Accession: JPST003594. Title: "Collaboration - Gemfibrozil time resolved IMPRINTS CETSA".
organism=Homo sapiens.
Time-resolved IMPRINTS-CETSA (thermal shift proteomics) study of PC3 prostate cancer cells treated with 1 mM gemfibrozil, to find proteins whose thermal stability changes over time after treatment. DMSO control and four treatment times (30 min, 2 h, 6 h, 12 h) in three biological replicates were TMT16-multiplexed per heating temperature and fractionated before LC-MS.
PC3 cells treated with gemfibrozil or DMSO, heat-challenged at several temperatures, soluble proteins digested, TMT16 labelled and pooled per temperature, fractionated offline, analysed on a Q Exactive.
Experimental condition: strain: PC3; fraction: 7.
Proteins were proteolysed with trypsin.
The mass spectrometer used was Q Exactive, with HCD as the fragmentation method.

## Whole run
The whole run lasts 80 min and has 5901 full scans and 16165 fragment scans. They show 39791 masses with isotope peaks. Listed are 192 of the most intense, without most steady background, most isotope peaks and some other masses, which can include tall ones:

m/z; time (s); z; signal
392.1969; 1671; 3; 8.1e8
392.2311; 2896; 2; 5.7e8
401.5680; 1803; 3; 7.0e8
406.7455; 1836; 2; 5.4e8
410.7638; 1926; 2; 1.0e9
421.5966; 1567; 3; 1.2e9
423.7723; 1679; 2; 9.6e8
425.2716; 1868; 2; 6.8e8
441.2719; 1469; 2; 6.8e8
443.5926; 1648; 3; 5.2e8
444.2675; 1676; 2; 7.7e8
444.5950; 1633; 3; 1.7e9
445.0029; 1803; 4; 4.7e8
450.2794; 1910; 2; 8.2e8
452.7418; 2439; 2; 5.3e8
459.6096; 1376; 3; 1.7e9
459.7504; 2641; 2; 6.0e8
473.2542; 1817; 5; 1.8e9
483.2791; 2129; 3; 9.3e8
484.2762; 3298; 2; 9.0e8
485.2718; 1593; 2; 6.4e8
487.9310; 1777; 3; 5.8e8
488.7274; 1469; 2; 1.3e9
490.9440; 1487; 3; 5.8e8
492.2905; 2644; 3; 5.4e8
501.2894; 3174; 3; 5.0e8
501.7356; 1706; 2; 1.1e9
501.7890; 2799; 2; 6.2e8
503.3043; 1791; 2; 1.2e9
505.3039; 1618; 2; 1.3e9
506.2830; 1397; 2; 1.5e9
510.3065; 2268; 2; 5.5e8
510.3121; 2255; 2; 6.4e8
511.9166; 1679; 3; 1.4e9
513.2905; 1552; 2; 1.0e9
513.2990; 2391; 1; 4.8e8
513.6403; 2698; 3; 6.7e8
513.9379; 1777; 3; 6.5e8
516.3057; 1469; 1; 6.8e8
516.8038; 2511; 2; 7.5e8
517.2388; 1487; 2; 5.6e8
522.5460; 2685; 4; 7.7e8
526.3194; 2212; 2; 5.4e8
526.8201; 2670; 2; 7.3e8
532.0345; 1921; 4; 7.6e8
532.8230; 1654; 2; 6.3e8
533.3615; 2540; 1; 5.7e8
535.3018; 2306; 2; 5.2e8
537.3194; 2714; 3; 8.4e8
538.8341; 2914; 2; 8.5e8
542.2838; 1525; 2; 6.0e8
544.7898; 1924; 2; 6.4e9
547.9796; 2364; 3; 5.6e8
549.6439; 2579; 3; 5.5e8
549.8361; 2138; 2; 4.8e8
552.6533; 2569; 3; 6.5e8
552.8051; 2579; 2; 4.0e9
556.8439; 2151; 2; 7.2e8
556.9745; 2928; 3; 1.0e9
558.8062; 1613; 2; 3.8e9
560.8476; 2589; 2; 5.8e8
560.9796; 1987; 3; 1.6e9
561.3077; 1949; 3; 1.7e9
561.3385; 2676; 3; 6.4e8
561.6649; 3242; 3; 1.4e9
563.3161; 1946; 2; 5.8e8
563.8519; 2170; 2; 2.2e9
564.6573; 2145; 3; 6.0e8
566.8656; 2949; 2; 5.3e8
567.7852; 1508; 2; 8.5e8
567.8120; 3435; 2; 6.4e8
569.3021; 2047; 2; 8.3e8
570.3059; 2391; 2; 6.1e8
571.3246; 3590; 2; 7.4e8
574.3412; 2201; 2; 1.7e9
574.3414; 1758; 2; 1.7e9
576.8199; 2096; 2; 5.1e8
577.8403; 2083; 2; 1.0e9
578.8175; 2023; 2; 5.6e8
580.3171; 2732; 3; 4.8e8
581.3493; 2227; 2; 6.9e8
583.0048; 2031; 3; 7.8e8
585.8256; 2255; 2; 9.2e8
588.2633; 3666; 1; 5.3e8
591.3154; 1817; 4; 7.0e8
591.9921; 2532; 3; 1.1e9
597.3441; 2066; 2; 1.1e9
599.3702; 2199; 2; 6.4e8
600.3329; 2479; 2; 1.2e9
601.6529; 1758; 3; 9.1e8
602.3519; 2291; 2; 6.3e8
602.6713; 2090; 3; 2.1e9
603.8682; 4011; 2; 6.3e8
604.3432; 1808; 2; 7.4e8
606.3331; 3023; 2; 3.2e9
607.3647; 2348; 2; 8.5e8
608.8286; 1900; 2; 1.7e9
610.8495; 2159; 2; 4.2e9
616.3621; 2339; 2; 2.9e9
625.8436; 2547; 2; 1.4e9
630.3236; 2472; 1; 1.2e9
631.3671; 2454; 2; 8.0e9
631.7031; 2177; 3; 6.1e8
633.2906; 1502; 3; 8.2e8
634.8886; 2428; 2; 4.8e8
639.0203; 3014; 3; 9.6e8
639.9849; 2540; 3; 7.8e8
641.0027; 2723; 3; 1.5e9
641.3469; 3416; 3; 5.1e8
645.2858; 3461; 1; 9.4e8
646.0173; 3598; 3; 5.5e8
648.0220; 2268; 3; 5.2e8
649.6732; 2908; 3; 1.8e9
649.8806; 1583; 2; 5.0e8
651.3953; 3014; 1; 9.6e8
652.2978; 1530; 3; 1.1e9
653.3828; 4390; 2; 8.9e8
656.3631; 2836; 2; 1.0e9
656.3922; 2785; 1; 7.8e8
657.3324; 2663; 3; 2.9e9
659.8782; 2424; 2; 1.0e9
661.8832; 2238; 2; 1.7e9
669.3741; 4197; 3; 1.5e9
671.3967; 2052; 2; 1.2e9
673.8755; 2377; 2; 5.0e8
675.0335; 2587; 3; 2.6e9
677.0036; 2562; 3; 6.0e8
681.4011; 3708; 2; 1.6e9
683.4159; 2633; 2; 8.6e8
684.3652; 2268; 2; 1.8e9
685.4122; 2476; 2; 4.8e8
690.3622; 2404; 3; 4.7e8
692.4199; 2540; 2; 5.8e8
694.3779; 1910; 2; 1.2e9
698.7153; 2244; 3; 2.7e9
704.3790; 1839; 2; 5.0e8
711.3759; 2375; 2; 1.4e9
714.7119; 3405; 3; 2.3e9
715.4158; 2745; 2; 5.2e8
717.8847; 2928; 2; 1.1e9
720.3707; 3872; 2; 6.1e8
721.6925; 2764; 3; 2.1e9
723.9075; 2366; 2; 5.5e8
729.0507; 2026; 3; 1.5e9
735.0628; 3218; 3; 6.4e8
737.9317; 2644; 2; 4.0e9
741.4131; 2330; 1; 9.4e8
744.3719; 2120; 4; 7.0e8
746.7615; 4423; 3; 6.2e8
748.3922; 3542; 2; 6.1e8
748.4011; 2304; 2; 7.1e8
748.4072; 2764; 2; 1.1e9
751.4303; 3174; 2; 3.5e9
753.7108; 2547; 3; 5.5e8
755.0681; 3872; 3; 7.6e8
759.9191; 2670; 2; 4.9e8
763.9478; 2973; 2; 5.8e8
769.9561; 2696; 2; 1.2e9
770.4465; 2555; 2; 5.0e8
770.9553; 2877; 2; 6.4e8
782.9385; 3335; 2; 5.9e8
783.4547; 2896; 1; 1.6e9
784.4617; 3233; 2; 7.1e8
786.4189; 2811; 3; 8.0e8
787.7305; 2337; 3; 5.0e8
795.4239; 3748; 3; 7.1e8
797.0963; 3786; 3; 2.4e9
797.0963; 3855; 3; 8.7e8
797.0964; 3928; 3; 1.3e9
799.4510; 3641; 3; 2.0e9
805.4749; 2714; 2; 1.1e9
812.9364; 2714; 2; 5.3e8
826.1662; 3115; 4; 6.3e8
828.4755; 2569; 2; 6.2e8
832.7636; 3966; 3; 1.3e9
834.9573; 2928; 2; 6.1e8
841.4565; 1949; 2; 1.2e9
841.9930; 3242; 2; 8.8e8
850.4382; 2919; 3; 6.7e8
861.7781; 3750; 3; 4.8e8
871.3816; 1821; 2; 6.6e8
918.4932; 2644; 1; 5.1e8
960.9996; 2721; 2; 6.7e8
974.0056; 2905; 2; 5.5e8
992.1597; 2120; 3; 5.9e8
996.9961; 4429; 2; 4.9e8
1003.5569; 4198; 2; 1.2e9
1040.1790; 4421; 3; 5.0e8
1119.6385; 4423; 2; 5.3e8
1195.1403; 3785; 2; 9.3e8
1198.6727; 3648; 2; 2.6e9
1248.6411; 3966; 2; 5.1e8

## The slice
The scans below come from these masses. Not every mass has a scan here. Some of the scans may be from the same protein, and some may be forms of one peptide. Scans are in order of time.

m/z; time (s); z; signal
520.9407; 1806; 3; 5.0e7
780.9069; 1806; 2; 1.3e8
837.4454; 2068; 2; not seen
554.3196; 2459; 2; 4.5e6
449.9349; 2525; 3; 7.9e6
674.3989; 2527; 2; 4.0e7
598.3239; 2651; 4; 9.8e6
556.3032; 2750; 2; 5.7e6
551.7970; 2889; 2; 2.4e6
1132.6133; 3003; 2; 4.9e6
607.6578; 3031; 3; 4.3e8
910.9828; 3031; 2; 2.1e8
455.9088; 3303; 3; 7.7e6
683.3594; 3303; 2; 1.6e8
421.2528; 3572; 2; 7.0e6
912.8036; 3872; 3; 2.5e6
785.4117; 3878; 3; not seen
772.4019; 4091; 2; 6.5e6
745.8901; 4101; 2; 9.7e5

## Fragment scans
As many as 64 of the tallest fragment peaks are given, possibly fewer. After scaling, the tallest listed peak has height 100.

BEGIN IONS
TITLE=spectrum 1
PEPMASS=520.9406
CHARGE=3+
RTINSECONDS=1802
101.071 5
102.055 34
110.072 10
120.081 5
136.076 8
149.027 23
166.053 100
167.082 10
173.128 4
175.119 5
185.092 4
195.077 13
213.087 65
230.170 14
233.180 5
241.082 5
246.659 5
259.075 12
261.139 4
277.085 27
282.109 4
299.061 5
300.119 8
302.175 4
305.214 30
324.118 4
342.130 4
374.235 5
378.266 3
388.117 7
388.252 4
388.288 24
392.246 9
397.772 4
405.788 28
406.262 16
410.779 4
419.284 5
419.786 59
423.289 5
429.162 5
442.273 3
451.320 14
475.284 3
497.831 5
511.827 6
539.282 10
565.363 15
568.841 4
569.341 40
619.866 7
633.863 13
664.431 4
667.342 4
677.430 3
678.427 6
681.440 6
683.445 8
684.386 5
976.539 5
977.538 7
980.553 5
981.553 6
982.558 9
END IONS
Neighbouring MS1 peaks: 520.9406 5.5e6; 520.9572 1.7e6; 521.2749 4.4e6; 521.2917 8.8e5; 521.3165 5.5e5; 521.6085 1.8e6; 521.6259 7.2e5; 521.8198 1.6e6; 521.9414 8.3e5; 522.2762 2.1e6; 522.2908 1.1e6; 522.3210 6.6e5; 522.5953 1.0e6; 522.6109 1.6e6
Plausible peptides:
* [+304.2071]-TK[+304.2071]PSDEEM[+15.9949] [99%]
From: Acyl-CoA-binding protein (DBI, P07108)
Fragment assignments:
m/z 166.053: y1
m/z 419.786: b2^2+
m/z 569.341: b5^2+
m/z 102.055: immonium E
m/z 305.214: tag ion
m/z 277.085: y2-H2O
m/z 406.262: b1
m/z 633.863: b6^2+
m/z 300.119: PSD internal
m/z 511.827: b4^2+
m/z 429.162: PSDE internal
m/z 282.109: PSD-H2O internal
m/z 410.779: b2-H2O^2+
m/z 378.266: a1

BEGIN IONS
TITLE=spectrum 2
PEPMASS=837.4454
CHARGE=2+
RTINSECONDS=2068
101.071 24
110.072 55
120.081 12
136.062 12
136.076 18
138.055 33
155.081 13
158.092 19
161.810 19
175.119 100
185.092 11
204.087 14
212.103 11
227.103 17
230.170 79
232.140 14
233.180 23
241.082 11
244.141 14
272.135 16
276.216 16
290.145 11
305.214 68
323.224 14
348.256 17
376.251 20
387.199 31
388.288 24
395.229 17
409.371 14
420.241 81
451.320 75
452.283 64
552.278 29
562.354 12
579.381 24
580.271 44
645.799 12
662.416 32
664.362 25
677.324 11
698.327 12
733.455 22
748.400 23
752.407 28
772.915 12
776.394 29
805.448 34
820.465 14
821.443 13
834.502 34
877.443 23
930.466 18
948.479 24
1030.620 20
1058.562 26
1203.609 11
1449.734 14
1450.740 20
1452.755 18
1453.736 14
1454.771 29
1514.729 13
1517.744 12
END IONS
Plausible peptides:
* [+304.2071]-DC[+57.0215]PVTAM[+15.9949]QK[+304.2071] [99%]
From: Cyclic AMP-dependent transcription factor ATF-2 (ATF2, P15336)
Fragment assignments:
m/z 420.241: b1
m/z 451.320: y1
m/z 305.214: tag ion
m/z 580.271: b2
m/z 834.502: y5-CH4SO
m/z 805.448: precursor-CH4SO^2+
m/z 662.416: y3-CH4SO
m/z 776.394: b4
m/z 552.278: a2
m/z 101.071: immonium Q
m/z 579.381: y2
m/z 948.479: b6
m/z 877.443: b5
m/z 748.400: a4
m/z 733.455: y4-CH4SO
m/z 1030.620: y7-CH4SO
m/z 930.466: b6-H2O
m/z 562.354: y2-NH3
m/z 677.324: b3

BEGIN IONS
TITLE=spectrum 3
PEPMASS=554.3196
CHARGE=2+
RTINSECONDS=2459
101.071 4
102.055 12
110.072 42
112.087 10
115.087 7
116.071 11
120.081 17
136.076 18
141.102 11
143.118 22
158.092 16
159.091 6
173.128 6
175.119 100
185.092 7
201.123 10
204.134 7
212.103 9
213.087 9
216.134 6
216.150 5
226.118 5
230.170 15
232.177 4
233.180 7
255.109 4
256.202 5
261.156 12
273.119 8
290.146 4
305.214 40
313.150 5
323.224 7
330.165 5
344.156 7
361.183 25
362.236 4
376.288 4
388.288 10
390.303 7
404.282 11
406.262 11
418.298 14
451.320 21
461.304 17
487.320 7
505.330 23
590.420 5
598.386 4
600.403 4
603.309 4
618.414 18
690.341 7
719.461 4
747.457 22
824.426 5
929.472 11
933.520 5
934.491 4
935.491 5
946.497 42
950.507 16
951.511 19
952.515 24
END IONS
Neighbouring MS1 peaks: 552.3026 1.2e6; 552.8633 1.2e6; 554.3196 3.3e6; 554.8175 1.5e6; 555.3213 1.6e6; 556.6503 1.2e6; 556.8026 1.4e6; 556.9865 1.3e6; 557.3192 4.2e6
Plausible peptides:
* [+304.2071]-LSLEADR [98%]
From: FAS-associated factor 1 (FAF1, Q9UNN5)
Fragment assignments:
m/z 175.119: y1
m/z 305.214: tag ion
m/z 361.183: y3
m/z 505.330: b2
m/z 747.457: b4
m/z 618.414: b3
m/z 158.092: y1-NH3
m/z 418.298: b1
m/z 102.055: immonium E
m/z 112.087: immonium R-NH3
m/z 273.119: y2-NH3
m/z 344.156: y3-NH3
m/z 690.341: y6
m/z 390.303: a1
m/z 487.320: b2-H2O
m/z 330.165: SLE internal
m/z 590.420: a3
m/z 933.520: b6
m/z 600.403: b3-H2O
m/z 719.461: a4
m/z 290.146: y2
m/z 603.309: y5

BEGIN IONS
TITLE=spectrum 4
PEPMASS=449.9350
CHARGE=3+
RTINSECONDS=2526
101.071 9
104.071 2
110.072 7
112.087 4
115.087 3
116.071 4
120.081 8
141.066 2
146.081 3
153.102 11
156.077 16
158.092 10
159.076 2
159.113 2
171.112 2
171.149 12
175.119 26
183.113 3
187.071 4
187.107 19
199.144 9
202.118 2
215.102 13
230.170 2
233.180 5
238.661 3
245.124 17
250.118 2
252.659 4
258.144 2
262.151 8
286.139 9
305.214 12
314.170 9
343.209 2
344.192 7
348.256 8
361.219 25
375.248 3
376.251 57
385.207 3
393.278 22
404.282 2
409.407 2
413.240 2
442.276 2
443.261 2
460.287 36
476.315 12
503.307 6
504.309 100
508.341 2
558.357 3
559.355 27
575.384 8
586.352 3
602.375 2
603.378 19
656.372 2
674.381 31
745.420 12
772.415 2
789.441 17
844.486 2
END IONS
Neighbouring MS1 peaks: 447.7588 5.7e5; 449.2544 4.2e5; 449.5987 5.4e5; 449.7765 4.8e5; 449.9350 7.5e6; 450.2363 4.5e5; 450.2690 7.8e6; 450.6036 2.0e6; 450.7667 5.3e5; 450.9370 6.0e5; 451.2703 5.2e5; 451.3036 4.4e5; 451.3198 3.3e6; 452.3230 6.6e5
Plausible peptides:
* [+304.2071]-AQVADVVVSR [99%]
From: Fatty acid synthase (FASN, P49327)
Fragment assignments:
m/z 504.309: b2
m/z 376.251: b1
m/z 460.287: y4
m/z 674.381: y6
m/z 559.355: y5
m/z 175.119: y1
m/z 361.219: y3
m/z 603.378: b3
m/z 187.107: VS internal
m/z 245.124: y2-NH3
m/z 789.441: b5
m/z 215.102: DV internal
m/z 171.149: VV-CO internal
m/z 745.420: y7
m/z 305.214: tag ion
m/z 476.315: a2
m/z 158.092: y1-NH3
m/z 199.144: VV internal
m/z 286.139: VAD internal
m/z 101.071: immonium Q
m/z 314.170: DVV internal
m/z 262.151: y2
m/z 348.256: a1
m/z 575.384: a3
m/z 344.192: y3-NH3
m/z 187.071: AD internal
m/z 112.087: immonium R-NH3
m/z 586.352: b3-NH3
m/z 385.207: VADV internal
m/z 159.076: AD-CO internal
m/z 442.276: y4-H2O
m/z 413.240: DVVV internal
m/z 772.415: b5-NH3
m/z 656.372: y6-H2O
m/z 171.112: VA internal
m/z 159.113: VS-CO internal
m/z 844.486: y8
m/z 343.209: y3-H2O
m/z 443.261: y4-NH3

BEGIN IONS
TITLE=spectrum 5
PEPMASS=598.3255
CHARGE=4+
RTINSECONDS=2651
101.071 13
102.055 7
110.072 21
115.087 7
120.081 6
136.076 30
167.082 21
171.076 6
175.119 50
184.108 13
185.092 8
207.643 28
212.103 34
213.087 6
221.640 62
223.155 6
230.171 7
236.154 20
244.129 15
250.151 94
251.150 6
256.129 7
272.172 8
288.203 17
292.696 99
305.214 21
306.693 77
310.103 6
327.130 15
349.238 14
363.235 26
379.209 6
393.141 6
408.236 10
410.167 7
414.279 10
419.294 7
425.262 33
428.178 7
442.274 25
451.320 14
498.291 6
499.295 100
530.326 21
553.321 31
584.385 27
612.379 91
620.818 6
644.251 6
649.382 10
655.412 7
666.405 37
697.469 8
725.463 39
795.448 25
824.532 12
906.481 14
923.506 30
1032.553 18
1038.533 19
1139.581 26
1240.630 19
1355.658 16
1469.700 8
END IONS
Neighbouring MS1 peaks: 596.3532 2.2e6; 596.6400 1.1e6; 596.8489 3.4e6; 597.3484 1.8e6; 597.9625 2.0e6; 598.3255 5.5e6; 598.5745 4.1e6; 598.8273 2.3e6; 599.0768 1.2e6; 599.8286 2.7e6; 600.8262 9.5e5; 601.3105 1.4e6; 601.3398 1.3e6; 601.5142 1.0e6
Plausible peptides:
* [+304.2071]-HGLLVPNN[+0.9840]TTDQELQHIR [90%]
* [+304.2071]-HGLLVPN[+0.9840]NTTDQELQHIR [5%]
Same sequence; the site is what is uncertain.
From: Eukaryotic translation initiation factor 6 (EIF6, P56537)
Fragment assignments (top candidate):
m/z 499.295: b2
m/z 250.151: b2^2+
m/z 612.379: b3
m/z 306.693: b3^2+
m/z 221.640: b1^2+
m/z 175.119: y1
m/z 725.463: b4
m/z 666.405: y5
m/z 212.103: PN internal
m/z 425.262: y3
m/z 553.321: y4
m/z 923.506: y7
m/z 584.385: a3
m/z 363.235: b4^2+
m/z 1139.581: y9
m/z 795.448: y6
m/z 442.274: b1
m/z 110.072: immonium H
m/z 305.214: tag ion
m/z 1240.630: y10
m/z 1038.533: y8
m/z 288.203: y2
m/z 1355.658: y11
m/z 327.130: PNN[+0.9840] internal
m/z 906.481: y7-NH3
m/z 184.108: PN-CO internal
m/z 101.071: immonium Q
m/z 824.532: b5
m/z 649.382: y5-NH3
m/z 408.236: y3-NH3
m/z 414.279: a1
m/z 697.469: a4
m/z 1469.700: y12
m/z 102.055: immonium E
m/z 428.178: PNN[+0.9840]T internal
m/z 251.150: HI internal
m/z 223.155: HI-CO internal
m/z 644.251: PNN[+0.9840]TTD internal
m/z 379.209: LQH internal
m/z 620.818: y10^2+

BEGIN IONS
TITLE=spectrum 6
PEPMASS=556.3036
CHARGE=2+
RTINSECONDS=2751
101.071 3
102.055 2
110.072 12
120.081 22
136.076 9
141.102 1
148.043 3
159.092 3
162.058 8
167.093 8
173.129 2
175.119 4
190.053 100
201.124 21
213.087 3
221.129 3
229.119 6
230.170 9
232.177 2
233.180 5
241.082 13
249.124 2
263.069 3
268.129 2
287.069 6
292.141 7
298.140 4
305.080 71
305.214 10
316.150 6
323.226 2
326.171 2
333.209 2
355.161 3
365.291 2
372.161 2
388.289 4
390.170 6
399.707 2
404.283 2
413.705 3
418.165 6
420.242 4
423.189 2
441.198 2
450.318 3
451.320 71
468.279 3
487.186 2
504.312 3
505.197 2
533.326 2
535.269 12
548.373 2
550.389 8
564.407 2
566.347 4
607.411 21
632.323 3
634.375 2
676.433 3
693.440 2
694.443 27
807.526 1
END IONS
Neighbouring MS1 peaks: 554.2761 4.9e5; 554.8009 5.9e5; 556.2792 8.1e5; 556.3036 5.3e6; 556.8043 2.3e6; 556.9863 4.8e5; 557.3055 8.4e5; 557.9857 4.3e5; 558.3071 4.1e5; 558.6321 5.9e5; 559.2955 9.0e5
Plausible peptides:
* [+42.0106]-M[+15.9949]DLSGVK[+304.2071] [50%]
* [+42.0106]-M[+15.9949]DISGVK[+304.2071] [50%]
Mass alone cannot separate the I and L versions.
From: Ubiquitin carboxyl-terminal hydrolase 53 (USP53, Q70EK8) (or a close relative)
Fragment assignments (top candidate):
m/z 190.053: b1
m/z 305.080: b2
m/z 451.320: y1
m/z 694.443: y4
m/z 201.124: LS internal
m/z 607.411: y3
m/z 241.082: b2-CH4SO
m/z 305.214: tag ion
m/z 550.389: y2
m/z 162.058: a1
m/z 229.119: DL internal
m/z 390.170: a3
m/z 316.150: DLS internal
m/z 287.069: b2-H2O
m/z 418.165: b3
m/z 298.140: DLS-H2O internal
m/z 676.433: y4-H2O
m/z 487.186: b4-H2O
m/z 505.197: b4
m/z 441.198: b4-CH4SO
m/z 173.129: LS-CO internal
m/z 807.526: y5

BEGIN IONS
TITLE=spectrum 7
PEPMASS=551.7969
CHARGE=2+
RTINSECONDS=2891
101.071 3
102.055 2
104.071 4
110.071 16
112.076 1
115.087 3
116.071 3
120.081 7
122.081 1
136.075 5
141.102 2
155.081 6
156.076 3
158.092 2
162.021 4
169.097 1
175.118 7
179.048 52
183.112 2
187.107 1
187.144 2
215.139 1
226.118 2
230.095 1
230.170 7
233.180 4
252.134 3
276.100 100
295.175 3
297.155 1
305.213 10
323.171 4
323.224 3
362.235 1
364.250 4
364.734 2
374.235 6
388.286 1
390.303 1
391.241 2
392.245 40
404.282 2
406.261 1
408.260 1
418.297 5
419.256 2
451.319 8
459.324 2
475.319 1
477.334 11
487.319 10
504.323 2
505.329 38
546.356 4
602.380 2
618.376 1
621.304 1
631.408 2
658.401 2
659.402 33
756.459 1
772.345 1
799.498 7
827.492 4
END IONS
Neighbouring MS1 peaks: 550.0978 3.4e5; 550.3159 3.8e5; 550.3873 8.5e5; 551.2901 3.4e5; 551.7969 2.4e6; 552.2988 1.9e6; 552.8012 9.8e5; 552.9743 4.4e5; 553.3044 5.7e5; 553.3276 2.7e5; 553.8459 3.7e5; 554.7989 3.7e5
Plausible peptides:
* [+304.2071]-SLPGPAPC[+57.0215] [99%]
From: AMP deaminase 2 (AMPD2, Q01433)
Fragment assignments:
m/z 276.100: y2
m/z 179.048: y1
m/z 392.245: b1
m/z 505.329: b2
m/z 659.402: b4
m/z 477.334: a2
m/z 305.213: tag ion
m/z 487.319: b2-H2O
m/z 799.498: a6
m/z 155.081: PG internal
m/z 827.492: b6
m/z 364.250: a1
m/z 323.171: PGPA internal
m/z 252.134: PGP internal
m/z 141.102: PA-CO internal
m/z 631.408: a4
m/z 226.118: GPA internal
m/z 602.380: b3
m/z 169.097: PA internal
m/z 756.459: b5

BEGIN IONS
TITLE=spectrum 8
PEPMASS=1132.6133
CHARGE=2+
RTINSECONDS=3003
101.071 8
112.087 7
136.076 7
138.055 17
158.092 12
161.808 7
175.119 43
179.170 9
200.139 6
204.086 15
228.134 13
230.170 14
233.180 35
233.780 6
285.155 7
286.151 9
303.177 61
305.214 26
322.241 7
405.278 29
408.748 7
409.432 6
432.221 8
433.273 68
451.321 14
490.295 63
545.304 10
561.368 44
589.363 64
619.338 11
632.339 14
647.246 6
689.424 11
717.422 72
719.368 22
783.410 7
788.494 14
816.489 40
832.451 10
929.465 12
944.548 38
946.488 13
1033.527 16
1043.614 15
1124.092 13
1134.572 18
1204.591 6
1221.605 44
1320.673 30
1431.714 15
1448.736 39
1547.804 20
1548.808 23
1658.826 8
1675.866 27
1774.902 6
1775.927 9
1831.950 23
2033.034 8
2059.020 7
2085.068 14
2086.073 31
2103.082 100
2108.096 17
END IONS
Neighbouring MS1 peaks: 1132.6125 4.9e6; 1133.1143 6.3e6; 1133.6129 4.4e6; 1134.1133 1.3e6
Plausible peptides:
* [+304.2071]-QGVQVQVSTSNISSLEGAR [99%]
From: Fatty acid synthase (FASN, P49327)
Fragment assignments:
m/z 717.422: b4
m/z 433.273: b1
m/z 589.363: b3
m/z 490.295: b2
m/z 303.177: y3
m/z 561.368: a3
m/z 1221.605: y12
m/z 175.119: y1
m/z 816.489: b5
m/z 1448.736: y14
m/z 944.548: b6
m/z 1320.673: y13
m/z 405.278: a1
m/z 1675.866: y16
m/z 305.214: tag ion
m/z 1831.950: y18
m/z 1548.808: y15 iso1
m/z 719.368: y7
m/z 1547.804: y15
m/z 1134.572: y11
m/z 1033.527: y10
m/z 1431.714: y14-NH3
m/z 1043.614: b7
m/z 632.339: y6
m/z 788.494: a5
m/z 1124.092: precursor-NH3^2+
m/z 228.134: VQ internal
m/z 946.488: y9
m/z 929.465: y9-NH3
m/z 158.092: y1-NH3
m/z 689.424: a4
m/z 545.304: y5
m/z 832.451: y8
m/z 286.151: y3-NH3
m/z 101.071: immonium Q
m/z 432.221: y4
m/z 1658.826: y16-NH3
m/z 112.087: immonium R-NH3
m/z 285.155: GVQ internal
m/z 200.139: VQ-CO internal
m/z 1204.591: y12-NH3

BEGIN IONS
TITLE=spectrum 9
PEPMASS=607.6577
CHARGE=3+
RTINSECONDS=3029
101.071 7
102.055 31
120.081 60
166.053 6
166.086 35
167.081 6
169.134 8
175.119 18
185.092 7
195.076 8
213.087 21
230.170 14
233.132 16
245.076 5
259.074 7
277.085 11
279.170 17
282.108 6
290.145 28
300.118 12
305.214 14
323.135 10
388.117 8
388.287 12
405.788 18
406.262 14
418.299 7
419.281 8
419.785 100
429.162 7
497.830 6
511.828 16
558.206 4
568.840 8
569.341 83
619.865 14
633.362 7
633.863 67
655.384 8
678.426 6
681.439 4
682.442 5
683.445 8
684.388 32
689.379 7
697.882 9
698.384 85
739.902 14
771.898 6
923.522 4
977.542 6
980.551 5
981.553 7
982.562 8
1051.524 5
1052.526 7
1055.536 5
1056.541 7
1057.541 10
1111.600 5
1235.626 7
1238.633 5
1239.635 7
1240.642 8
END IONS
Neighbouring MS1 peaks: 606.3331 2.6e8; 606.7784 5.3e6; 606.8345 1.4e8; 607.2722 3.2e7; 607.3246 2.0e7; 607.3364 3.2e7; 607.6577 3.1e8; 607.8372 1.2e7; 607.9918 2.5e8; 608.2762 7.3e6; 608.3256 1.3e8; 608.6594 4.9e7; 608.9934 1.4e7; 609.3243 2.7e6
Relative to scan 1, the neutral mass is about 260.15 Da heavier. Shared peaks include scan 1's b1, b2^2+, b4^2+, b5^2+ and b6^2+.
Plausible peptides:
* [+304.2071]-TK[+304.2071]PSDEEM[+15.9949]LF [99%]
From: Acyl-CoA-binding protein (DBI, P07108)
Fragment assignments:
m/z 419.785: b2^2+
m/z 698.384: b7^2+
m/z 569.341: b5^2+
m/z 633.863: b6^2+
m/z 120.081: immonium F
m/z 166.086: y1
m/z 102.055: immonium E
m/z 279.170: y2
m/z 511.828: b4^2+
m/z 305.214: tag ion
m/z 406.262: b1
m/z 300.118: PSD internal
m/z 277.085: EM[+15.9949] internal
m/z 259.074: EM[+15.9949]-H2O internal
m/z 689.379: b7-H2O^2+
m/z 429.162: PSDE internal
m/z 185.092: PS internal
m/z 282.108: PSD-H2O internal
m/z 771.898: b8^2+
m/z 167.081: PS-H2O internal
m/z 245.076: DE internal
m/z 558.206: PSDEE internal

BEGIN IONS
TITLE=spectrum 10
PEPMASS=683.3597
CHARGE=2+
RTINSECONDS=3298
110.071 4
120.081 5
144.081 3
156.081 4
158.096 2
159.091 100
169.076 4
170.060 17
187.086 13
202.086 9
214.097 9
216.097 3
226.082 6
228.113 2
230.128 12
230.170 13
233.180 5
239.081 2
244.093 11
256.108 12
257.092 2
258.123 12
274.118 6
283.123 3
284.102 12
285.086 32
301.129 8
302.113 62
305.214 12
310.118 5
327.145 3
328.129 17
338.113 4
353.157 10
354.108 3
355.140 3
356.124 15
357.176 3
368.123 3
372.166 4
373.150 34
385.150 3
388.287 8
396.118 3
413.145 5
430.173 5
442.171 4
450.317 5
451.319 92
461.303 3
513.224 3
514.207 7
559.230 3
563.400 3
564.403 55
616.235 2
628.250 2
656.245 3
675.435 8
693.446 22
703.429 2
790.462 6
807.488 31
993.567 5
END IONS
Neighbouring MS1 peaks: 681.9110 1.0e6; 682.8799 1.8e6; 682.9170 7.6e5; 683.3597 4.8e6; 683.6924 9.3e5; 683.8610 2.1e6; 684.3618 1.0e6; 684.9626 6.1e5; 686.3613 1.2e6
Plausible peptides:
* WDAWNELK[+304.2071] [99%]
From: Acyl-CoA-binding protein (DBI, P07108)
Fragment assignments:
m/z 159.091: immonium W
m/z 451.319: y1
m/z 302.113: b2
m/z 564.403: y2
m/z 373.150: b3
m/z 807.488: y4
m/z 693.446: y3
m/z 305.214: tag ion
m/z 284.102: b2-H2O
m/z 258.123: AW internal
m/z 230.128: AW-CO internal
m/z 244.093: NE internal
m/z 675.435: y3-H2O
m/z 301.129: WN internal
m/z 790.462: y4-NH3
m/z 274.118: a2
m/z 226.082: NE-H2O internal
m/z 430.173: WNE internal
m/z 993.567: y5
m/z 372.166: AWN internal
m/z 355.140: b3-H2O
m/z 216.097: NE-CO internal
m/z 559.230: b4
m/z 656.245: b5-NH3
m/z 357.176: NEL internal

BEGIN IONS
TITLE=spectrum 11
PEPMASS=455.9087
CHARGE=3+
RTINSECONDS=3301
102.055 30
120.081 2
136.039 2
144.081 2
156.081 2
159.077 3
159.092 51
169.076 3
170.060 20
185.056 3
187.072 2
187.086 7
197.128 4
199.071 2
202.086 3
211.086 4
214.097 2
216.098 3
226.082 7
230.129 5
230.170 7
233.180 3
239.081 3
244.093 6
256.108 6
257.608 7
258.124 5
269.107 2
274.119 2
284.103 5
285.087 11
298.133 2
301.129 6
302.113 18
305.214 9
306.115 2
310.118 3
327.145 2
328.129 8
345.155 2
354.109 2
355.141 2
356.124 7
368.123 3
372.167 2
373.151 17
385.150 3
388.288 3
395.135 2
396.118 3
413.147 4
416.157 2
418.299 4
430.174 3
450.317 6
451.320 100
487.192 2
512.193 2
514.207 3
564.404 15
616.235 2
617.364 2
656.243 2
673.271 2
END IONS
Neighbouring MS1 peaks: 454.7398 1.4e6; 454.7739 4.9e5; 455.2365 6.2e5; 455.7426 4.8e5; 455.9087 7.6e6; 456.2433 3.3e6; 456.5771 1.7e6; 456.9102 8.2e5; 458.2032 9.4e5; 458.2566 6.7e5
The same neutral mass as scan 10, at another charge and at about the same time. Recurring here: scan 10's b2, b3, y1 and y2.
Plausible peptides:
* WDAWNELK[+304.2071] [99%]
From: Acyl-CoA-binding protein (DBI, P07108)
Fragment assignments:
m/z 451.320: y1
m/z 159.092: immonium W
m/z 102.055: immonium E
m/z 302.113: b2
m/z 373.151: b3
m/z 564.404: y2
m/z 305.214: tag ion
m/z 226.082: NE-H2O internal
m/z 301.129: WN internal
m/z 244.093: NE internal
m/z 284.103: b2-H2O
m/z 258.124: AW internal
m/z 230.129: AW-CO internal
m/z 430.174: WNE internal
m/z 216.098: NE-CO internal
m/z 159.077: DA-CO internal
m/z 372.167: AWN internal
m/z 487.192: DAWN internal
m/z 673.271: b5
m/z 274.119: a2
m/z 355.141: b3-H2O
m/z 187.072: DA internal
m/z 345.155: a3
m/z 656.243: b5-NH3

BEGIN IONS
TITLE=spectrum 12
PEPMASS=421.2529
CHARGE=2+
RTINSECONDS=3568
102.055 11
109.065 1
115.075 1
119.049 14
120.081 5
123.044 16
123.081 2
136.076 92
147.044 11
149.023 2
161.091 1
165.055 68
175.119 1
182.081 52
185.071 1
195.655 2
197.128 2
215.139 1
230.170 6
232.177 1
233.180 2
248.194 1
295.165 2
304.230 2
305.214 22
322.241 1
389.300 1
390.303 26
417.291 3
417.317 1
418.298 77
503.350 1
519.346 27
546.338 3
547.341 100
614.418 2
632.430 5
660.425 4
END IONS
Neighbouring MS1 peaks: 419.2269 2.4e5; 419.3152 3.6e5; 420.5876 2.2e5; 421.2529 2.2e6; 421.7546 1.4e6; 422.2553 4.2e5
Plausible peptides: unassigned

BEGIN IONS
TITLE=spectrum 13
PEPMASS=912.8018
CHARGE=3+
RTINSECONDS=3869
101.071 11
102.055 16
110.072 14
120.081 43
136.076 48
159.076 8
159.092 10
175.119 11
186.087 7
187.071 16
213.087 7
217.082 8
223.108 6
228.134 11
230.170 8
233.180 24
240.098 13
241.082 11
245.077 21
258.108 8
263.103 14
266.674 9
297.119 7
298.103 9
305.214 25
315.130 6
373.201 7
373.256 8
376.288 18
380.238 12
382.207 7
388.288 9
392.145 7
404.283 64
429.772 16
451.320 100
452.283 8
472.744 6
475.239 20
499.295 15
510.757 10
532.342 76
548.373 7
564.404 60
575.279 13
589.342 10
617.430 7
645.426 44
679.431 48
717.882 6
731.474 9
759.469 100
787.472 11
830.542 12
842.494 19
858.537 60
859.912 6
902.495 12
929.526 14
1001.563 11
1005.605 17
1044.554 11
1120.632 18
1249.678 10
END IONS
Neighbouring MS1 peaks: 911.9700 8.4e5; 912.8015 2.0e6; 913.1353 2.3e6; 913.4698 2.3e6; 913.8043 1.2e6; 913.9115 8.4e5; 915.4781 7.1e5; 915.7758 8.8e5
Plausible peptides:
* [+304.2071]-VQLNVFDEQGEEDSYDLK[+304.2071] [99%]
From: Protein diaphanous homolog 1 (DIAPH1, O60610)
Fragment assignments:
m/z 451.320: y1
m/z 759.469: b4
m/z 532.342: b2
m/z 404.283: b1
m/z 858.537: b5
m/z 564.404: y2
m/z 136.076: immonium Y
m/z 679.431: y3
m/z 645.426: b3
m/z 120.081: immonium F
m/z 305.214: tag ion
m/z 245.077: DE internal
m/z 842.494: y4
m/z 1120.632: b7
m/z 376.288: a1
m/z 1005.605: b6
m/z 187.071: GE internal
m/z 102.055: immonium E
m/z 929.526: y5
m/z 263.103: FD internal
m/z 240.098: EQ-H2O internal
m/z 830.542: a5
m/z 1044.554: y6
m/z 228.134: LN internal
m/z 101.071: immonium Q
m/z 1249.678: b8
m/z 731.474: a4
m/z 258.108: EQ internal
m/z 159.076: GE-CO internal
m/z 217.082: DE-CO internal
m/z 392.145: FDE internal
m/z 297.119: EQG-H2O internal
m/z 186.087: QG internal
m/z 617.430: a3
m/z 315.130: EQG internal

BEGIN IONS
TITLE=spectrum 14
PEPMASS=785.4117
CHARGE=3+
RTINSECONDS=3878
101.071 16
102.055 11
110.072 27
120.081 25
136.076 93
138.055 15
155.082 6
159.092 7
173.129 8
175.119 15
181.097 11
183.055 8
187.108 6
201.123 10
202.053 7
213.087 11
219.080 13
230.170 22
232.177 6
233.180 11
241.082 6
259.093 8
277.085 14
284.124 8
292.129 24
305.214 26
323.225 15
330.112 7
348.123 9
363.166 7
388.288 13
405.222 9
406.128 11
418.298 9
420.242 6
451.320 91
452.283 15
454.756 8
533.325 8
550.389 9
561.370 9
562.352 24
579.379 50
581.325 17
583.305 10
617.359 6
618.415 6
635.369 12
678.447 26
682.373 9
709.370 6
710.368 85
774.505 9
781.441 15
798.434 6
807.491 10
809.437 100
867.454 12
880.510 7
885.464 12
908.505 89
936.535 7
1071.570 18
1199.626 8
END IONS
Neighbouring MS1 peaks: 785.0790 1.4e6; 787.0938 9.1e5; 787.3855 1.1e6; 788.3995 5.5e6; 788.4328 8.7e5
Plausible peptides:
* [+304.2071]-FEEVVYQAM[+15.9949]EEVQK[+304.2071] via the M+1 peak [99%]
From: Transforming acidic coiled-coil-containing protein 3 (TACC3, Q9Y6A5)
Fragment assignments:
m/z 809.437: b4
m/z 136.076: immonium Y
m/z 451.320: y1
m/z 908.505: b5
m/z 710.368: b3
m/z 579.379: y2
m/z 305.214: tag ion
m/z 678.447: y3
m/z 120.081: immonium F
m/z 292.129: YQ internal
m/z 562.352: y2-NH3
m/z 1071.570: b6
m/z 581.325: b2
m/z 101.071: immonium Q
m/z 781.441: a4
m/z 452.283: b1
m/z 277.085: M[+15.9949]E internal
m/z 219.080: AM[+15.9949] internal
m/z 102.055: immonium E
m/z 406.128: M[+15.9949]EE internal
m/z 807.491: y4
m/z 561.370: y2-H2O
m/z 348.123: AM[+15.9949]E internal
m/z 682.373: a3
m/z 259.093: EE internal
m/z 1199.626: b7
m/z 330.112: AM[+15.9949]E-H2O internal
m/z 363.166: YQA internal
m/z 936.535: y5
m/z 880.510: a5
m/z 241.082: EE-H2O internal

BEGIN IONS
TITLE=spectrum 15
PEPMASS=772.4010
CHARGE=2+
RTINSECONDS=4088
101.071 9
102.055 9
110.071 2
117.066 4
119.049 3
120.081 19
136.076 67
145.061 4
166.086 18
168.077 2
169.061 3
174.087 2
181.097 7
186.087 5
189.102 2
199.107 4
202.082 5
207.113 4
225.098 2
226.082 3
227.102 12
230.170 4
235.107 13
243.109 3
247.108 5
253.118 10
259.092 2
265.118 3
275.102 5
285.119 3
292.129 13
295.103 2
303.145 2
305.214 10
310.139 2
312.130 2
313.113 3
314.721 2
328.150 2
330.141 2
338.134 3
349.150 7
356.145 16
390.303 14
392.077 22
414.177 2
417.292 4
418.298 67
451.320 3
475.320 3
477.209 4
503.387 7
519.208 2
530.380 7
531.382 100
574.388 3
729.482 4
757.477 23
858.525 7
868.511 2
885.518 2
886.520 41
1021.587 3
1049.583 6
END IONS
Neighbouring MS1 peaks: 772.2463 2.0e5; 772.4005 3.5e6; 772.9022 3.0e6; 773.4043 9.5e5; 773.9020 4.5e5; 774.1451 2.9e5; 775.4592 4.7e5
Plausible peptides:
* [+304.2071]-LLPEEYQGGSF [99%]
From: Pyruvate dehydrogenase protein X component, mitochondrial (PDHX, O00330)
Fragment assignments:
m/z 531.382: b2
m/z 136.076: immonium Y
m/z 418.298: b1
m/z 886.520: b5
m/z 757.477: b4
m/z 120.081: immonium F
m/z 166.086: y1
m/z 356.145: PEE internal
m/z 390.303: a1
m/z 235.107: y2-H2O
m/z 292.129: y3-H2O
m/z 227.102: PE internal
m/z 253.118: y2
m/z 305.214: tag ion
m/z 102.055: immonium E
m/z 101.071: immonium Q
m/z 349.150: y4-H2O
m/z 858.525: a5
m/z 503.387: a2
m/z 1049.583: b6
m/z 186.087: QG internal
m/z 202.082: GGS internal
m/z 729.482: a4
m/z 477.209: y5-H2O
m/z 199.107: PE-CO internal
m/z 117.066: GS-CO internal
m/z 145.061: GS internal
m/z 338.134: PEE-H2O internal
m/z 243.109: QGG internal
m/z 1021.587: a6
m/z 310.139: y3
m/z 519.208: PEEY internal
m/z 868.511: b5-H2O
m/z 330.141: QGGS internal
m/z 259.092: EE internal

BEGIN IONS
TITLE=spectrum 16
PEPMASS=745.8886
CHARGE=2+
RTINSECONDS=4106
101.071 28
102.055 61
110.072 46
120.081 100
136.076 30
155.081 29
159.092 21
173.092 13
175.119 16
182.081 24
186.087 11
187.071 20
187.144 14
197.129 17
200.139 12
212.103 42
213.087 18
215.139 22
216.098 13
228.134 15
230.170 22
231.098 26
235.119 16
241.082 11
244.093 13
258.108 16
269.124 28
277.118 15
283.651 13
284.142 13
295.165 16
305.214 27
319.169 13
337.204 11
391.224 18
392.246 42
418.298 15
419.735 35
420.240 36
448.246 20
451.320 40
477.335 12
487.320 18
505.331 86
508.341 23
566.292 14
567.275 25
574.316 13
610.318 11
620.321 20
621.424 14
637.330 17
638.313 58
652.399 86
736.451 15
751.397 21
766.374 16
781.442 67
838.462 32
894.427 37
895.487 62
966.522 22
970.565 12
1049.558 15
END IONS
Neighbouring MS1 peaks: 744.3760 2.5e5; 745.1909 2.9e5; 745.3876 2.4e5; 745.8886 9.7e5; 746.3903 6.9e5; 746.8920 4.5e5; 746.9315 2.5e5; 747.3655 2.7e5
Plausible peptides:
* [+304.2071]-SIFEGGATELY [99%]
From: LIM domain-binding protein 1 (LDB1, Q86U70)
Fragment assignments:
m/z 120.081: immonium F
m/z 652.399: b3
m/z 505.331: b2
m/z 781.442: b4
m/z 895.487: b6
m/z 102.055: immonium E
m/z 392.246: b1
m/z 838.462: b5
m/z 136.076: immonium Y
m/z 305.214: tag ion
m/z 182.081: y1
m/z 966.522: b7
m/z 487.320: b2-H2O
m/z 295.165: y2
m/z 1049.558: b8-H2O
m/z 244.093: EGG internal
m/z 477.335: a2
m/z 186.087: GGA internal

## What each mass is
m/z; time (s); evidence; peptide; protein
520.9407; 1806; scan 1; [+304.2071]-TK[+304.2071]PSDEEM[+15.9949]; DBI
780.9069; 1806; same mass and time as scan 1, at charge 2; [+304.2071]-TK[+304.2071]PSDEEM[+15.9949]; DBI
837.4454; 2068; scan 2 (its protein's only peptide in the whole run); [+304.2071]-DC[+57.0215]PVTAM[+15.9949]QK[+304.2071]; ATF2 (rests on one peptide)
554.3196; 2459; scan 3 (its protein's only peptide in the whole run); [+304.2071]-LSLEADR; FAF1 (rests on one peptide)
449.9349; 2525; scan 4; [+304.2071]-AQVADVVVSR; FASN
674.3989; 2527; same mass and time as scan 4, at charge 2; [+304.2071]-AQVADVVVSR; FASN
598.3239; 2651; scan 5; [+304.2071]-HGLLVPNN[+0.9840]TTDQELQHIR (site uncertain); EIF6
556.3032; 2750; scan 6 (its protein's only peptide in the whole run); [+42.0106]-M[+15.9949]DLSGVK[+304.2071] (I or L uncertain); USP53 (or a close relative) (rests on one peptide)
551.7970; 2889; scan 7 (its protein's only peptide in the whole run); [+304.2071]-SLPGPAPC[+57.0215]; AMPD2 (rests on one peptide)
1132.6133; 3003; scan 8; [+304.2071]-QGVQVQVSTSNISSLEGAR; FASN
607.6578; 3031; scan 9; [+304.2071]-TK[+304.2071]PSDEEM[+15.9949]LF; DBI
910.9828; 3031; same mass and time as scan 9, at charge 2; [+304.2071]-TK[+304.2071]PSDEEM[+15.9949]LF; DBI
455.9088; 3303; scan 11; WDAWNELK[+304.2071]; DBI
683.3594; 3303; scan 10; WDAWNELK[+304.2071]; DBI
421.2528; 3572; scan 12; no label; -
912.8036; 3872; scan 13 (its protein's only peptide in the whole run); [+304.2071]-VQLNVFDEQGEEDSYDLK[+304.2071]; DIAPH1 (rests on one peptide)
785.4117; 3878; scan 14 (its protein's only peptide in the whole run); [+304.2071]-FEEVVYQAM[+15.9949]EEVQK[+304.2071] via the M+1 peak; TACC3 (rests on one peptide)
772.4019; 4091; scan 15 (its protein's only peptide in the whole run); [+304.2071]-LLPEEYQGGSF; PDHX (rests on one peptide)
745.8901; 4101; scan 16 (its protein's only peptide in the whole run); [+304.2071]-SIFEGGATELY; LDB1 (rests on one peptide)

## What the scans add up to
- Scans 1, 9, 10 and 11: 3 peptides of Acyl-CoA-binding protein (DBI, P07108). These scans cover residues 18-27 and 56-63 of its 87 residues.
- Scans 4 and 8: 2 peptides of Fatty acid synthase (FASN, P49327). These scans cover residues 1073-1082 and 1935-1953 of its 2511 residues.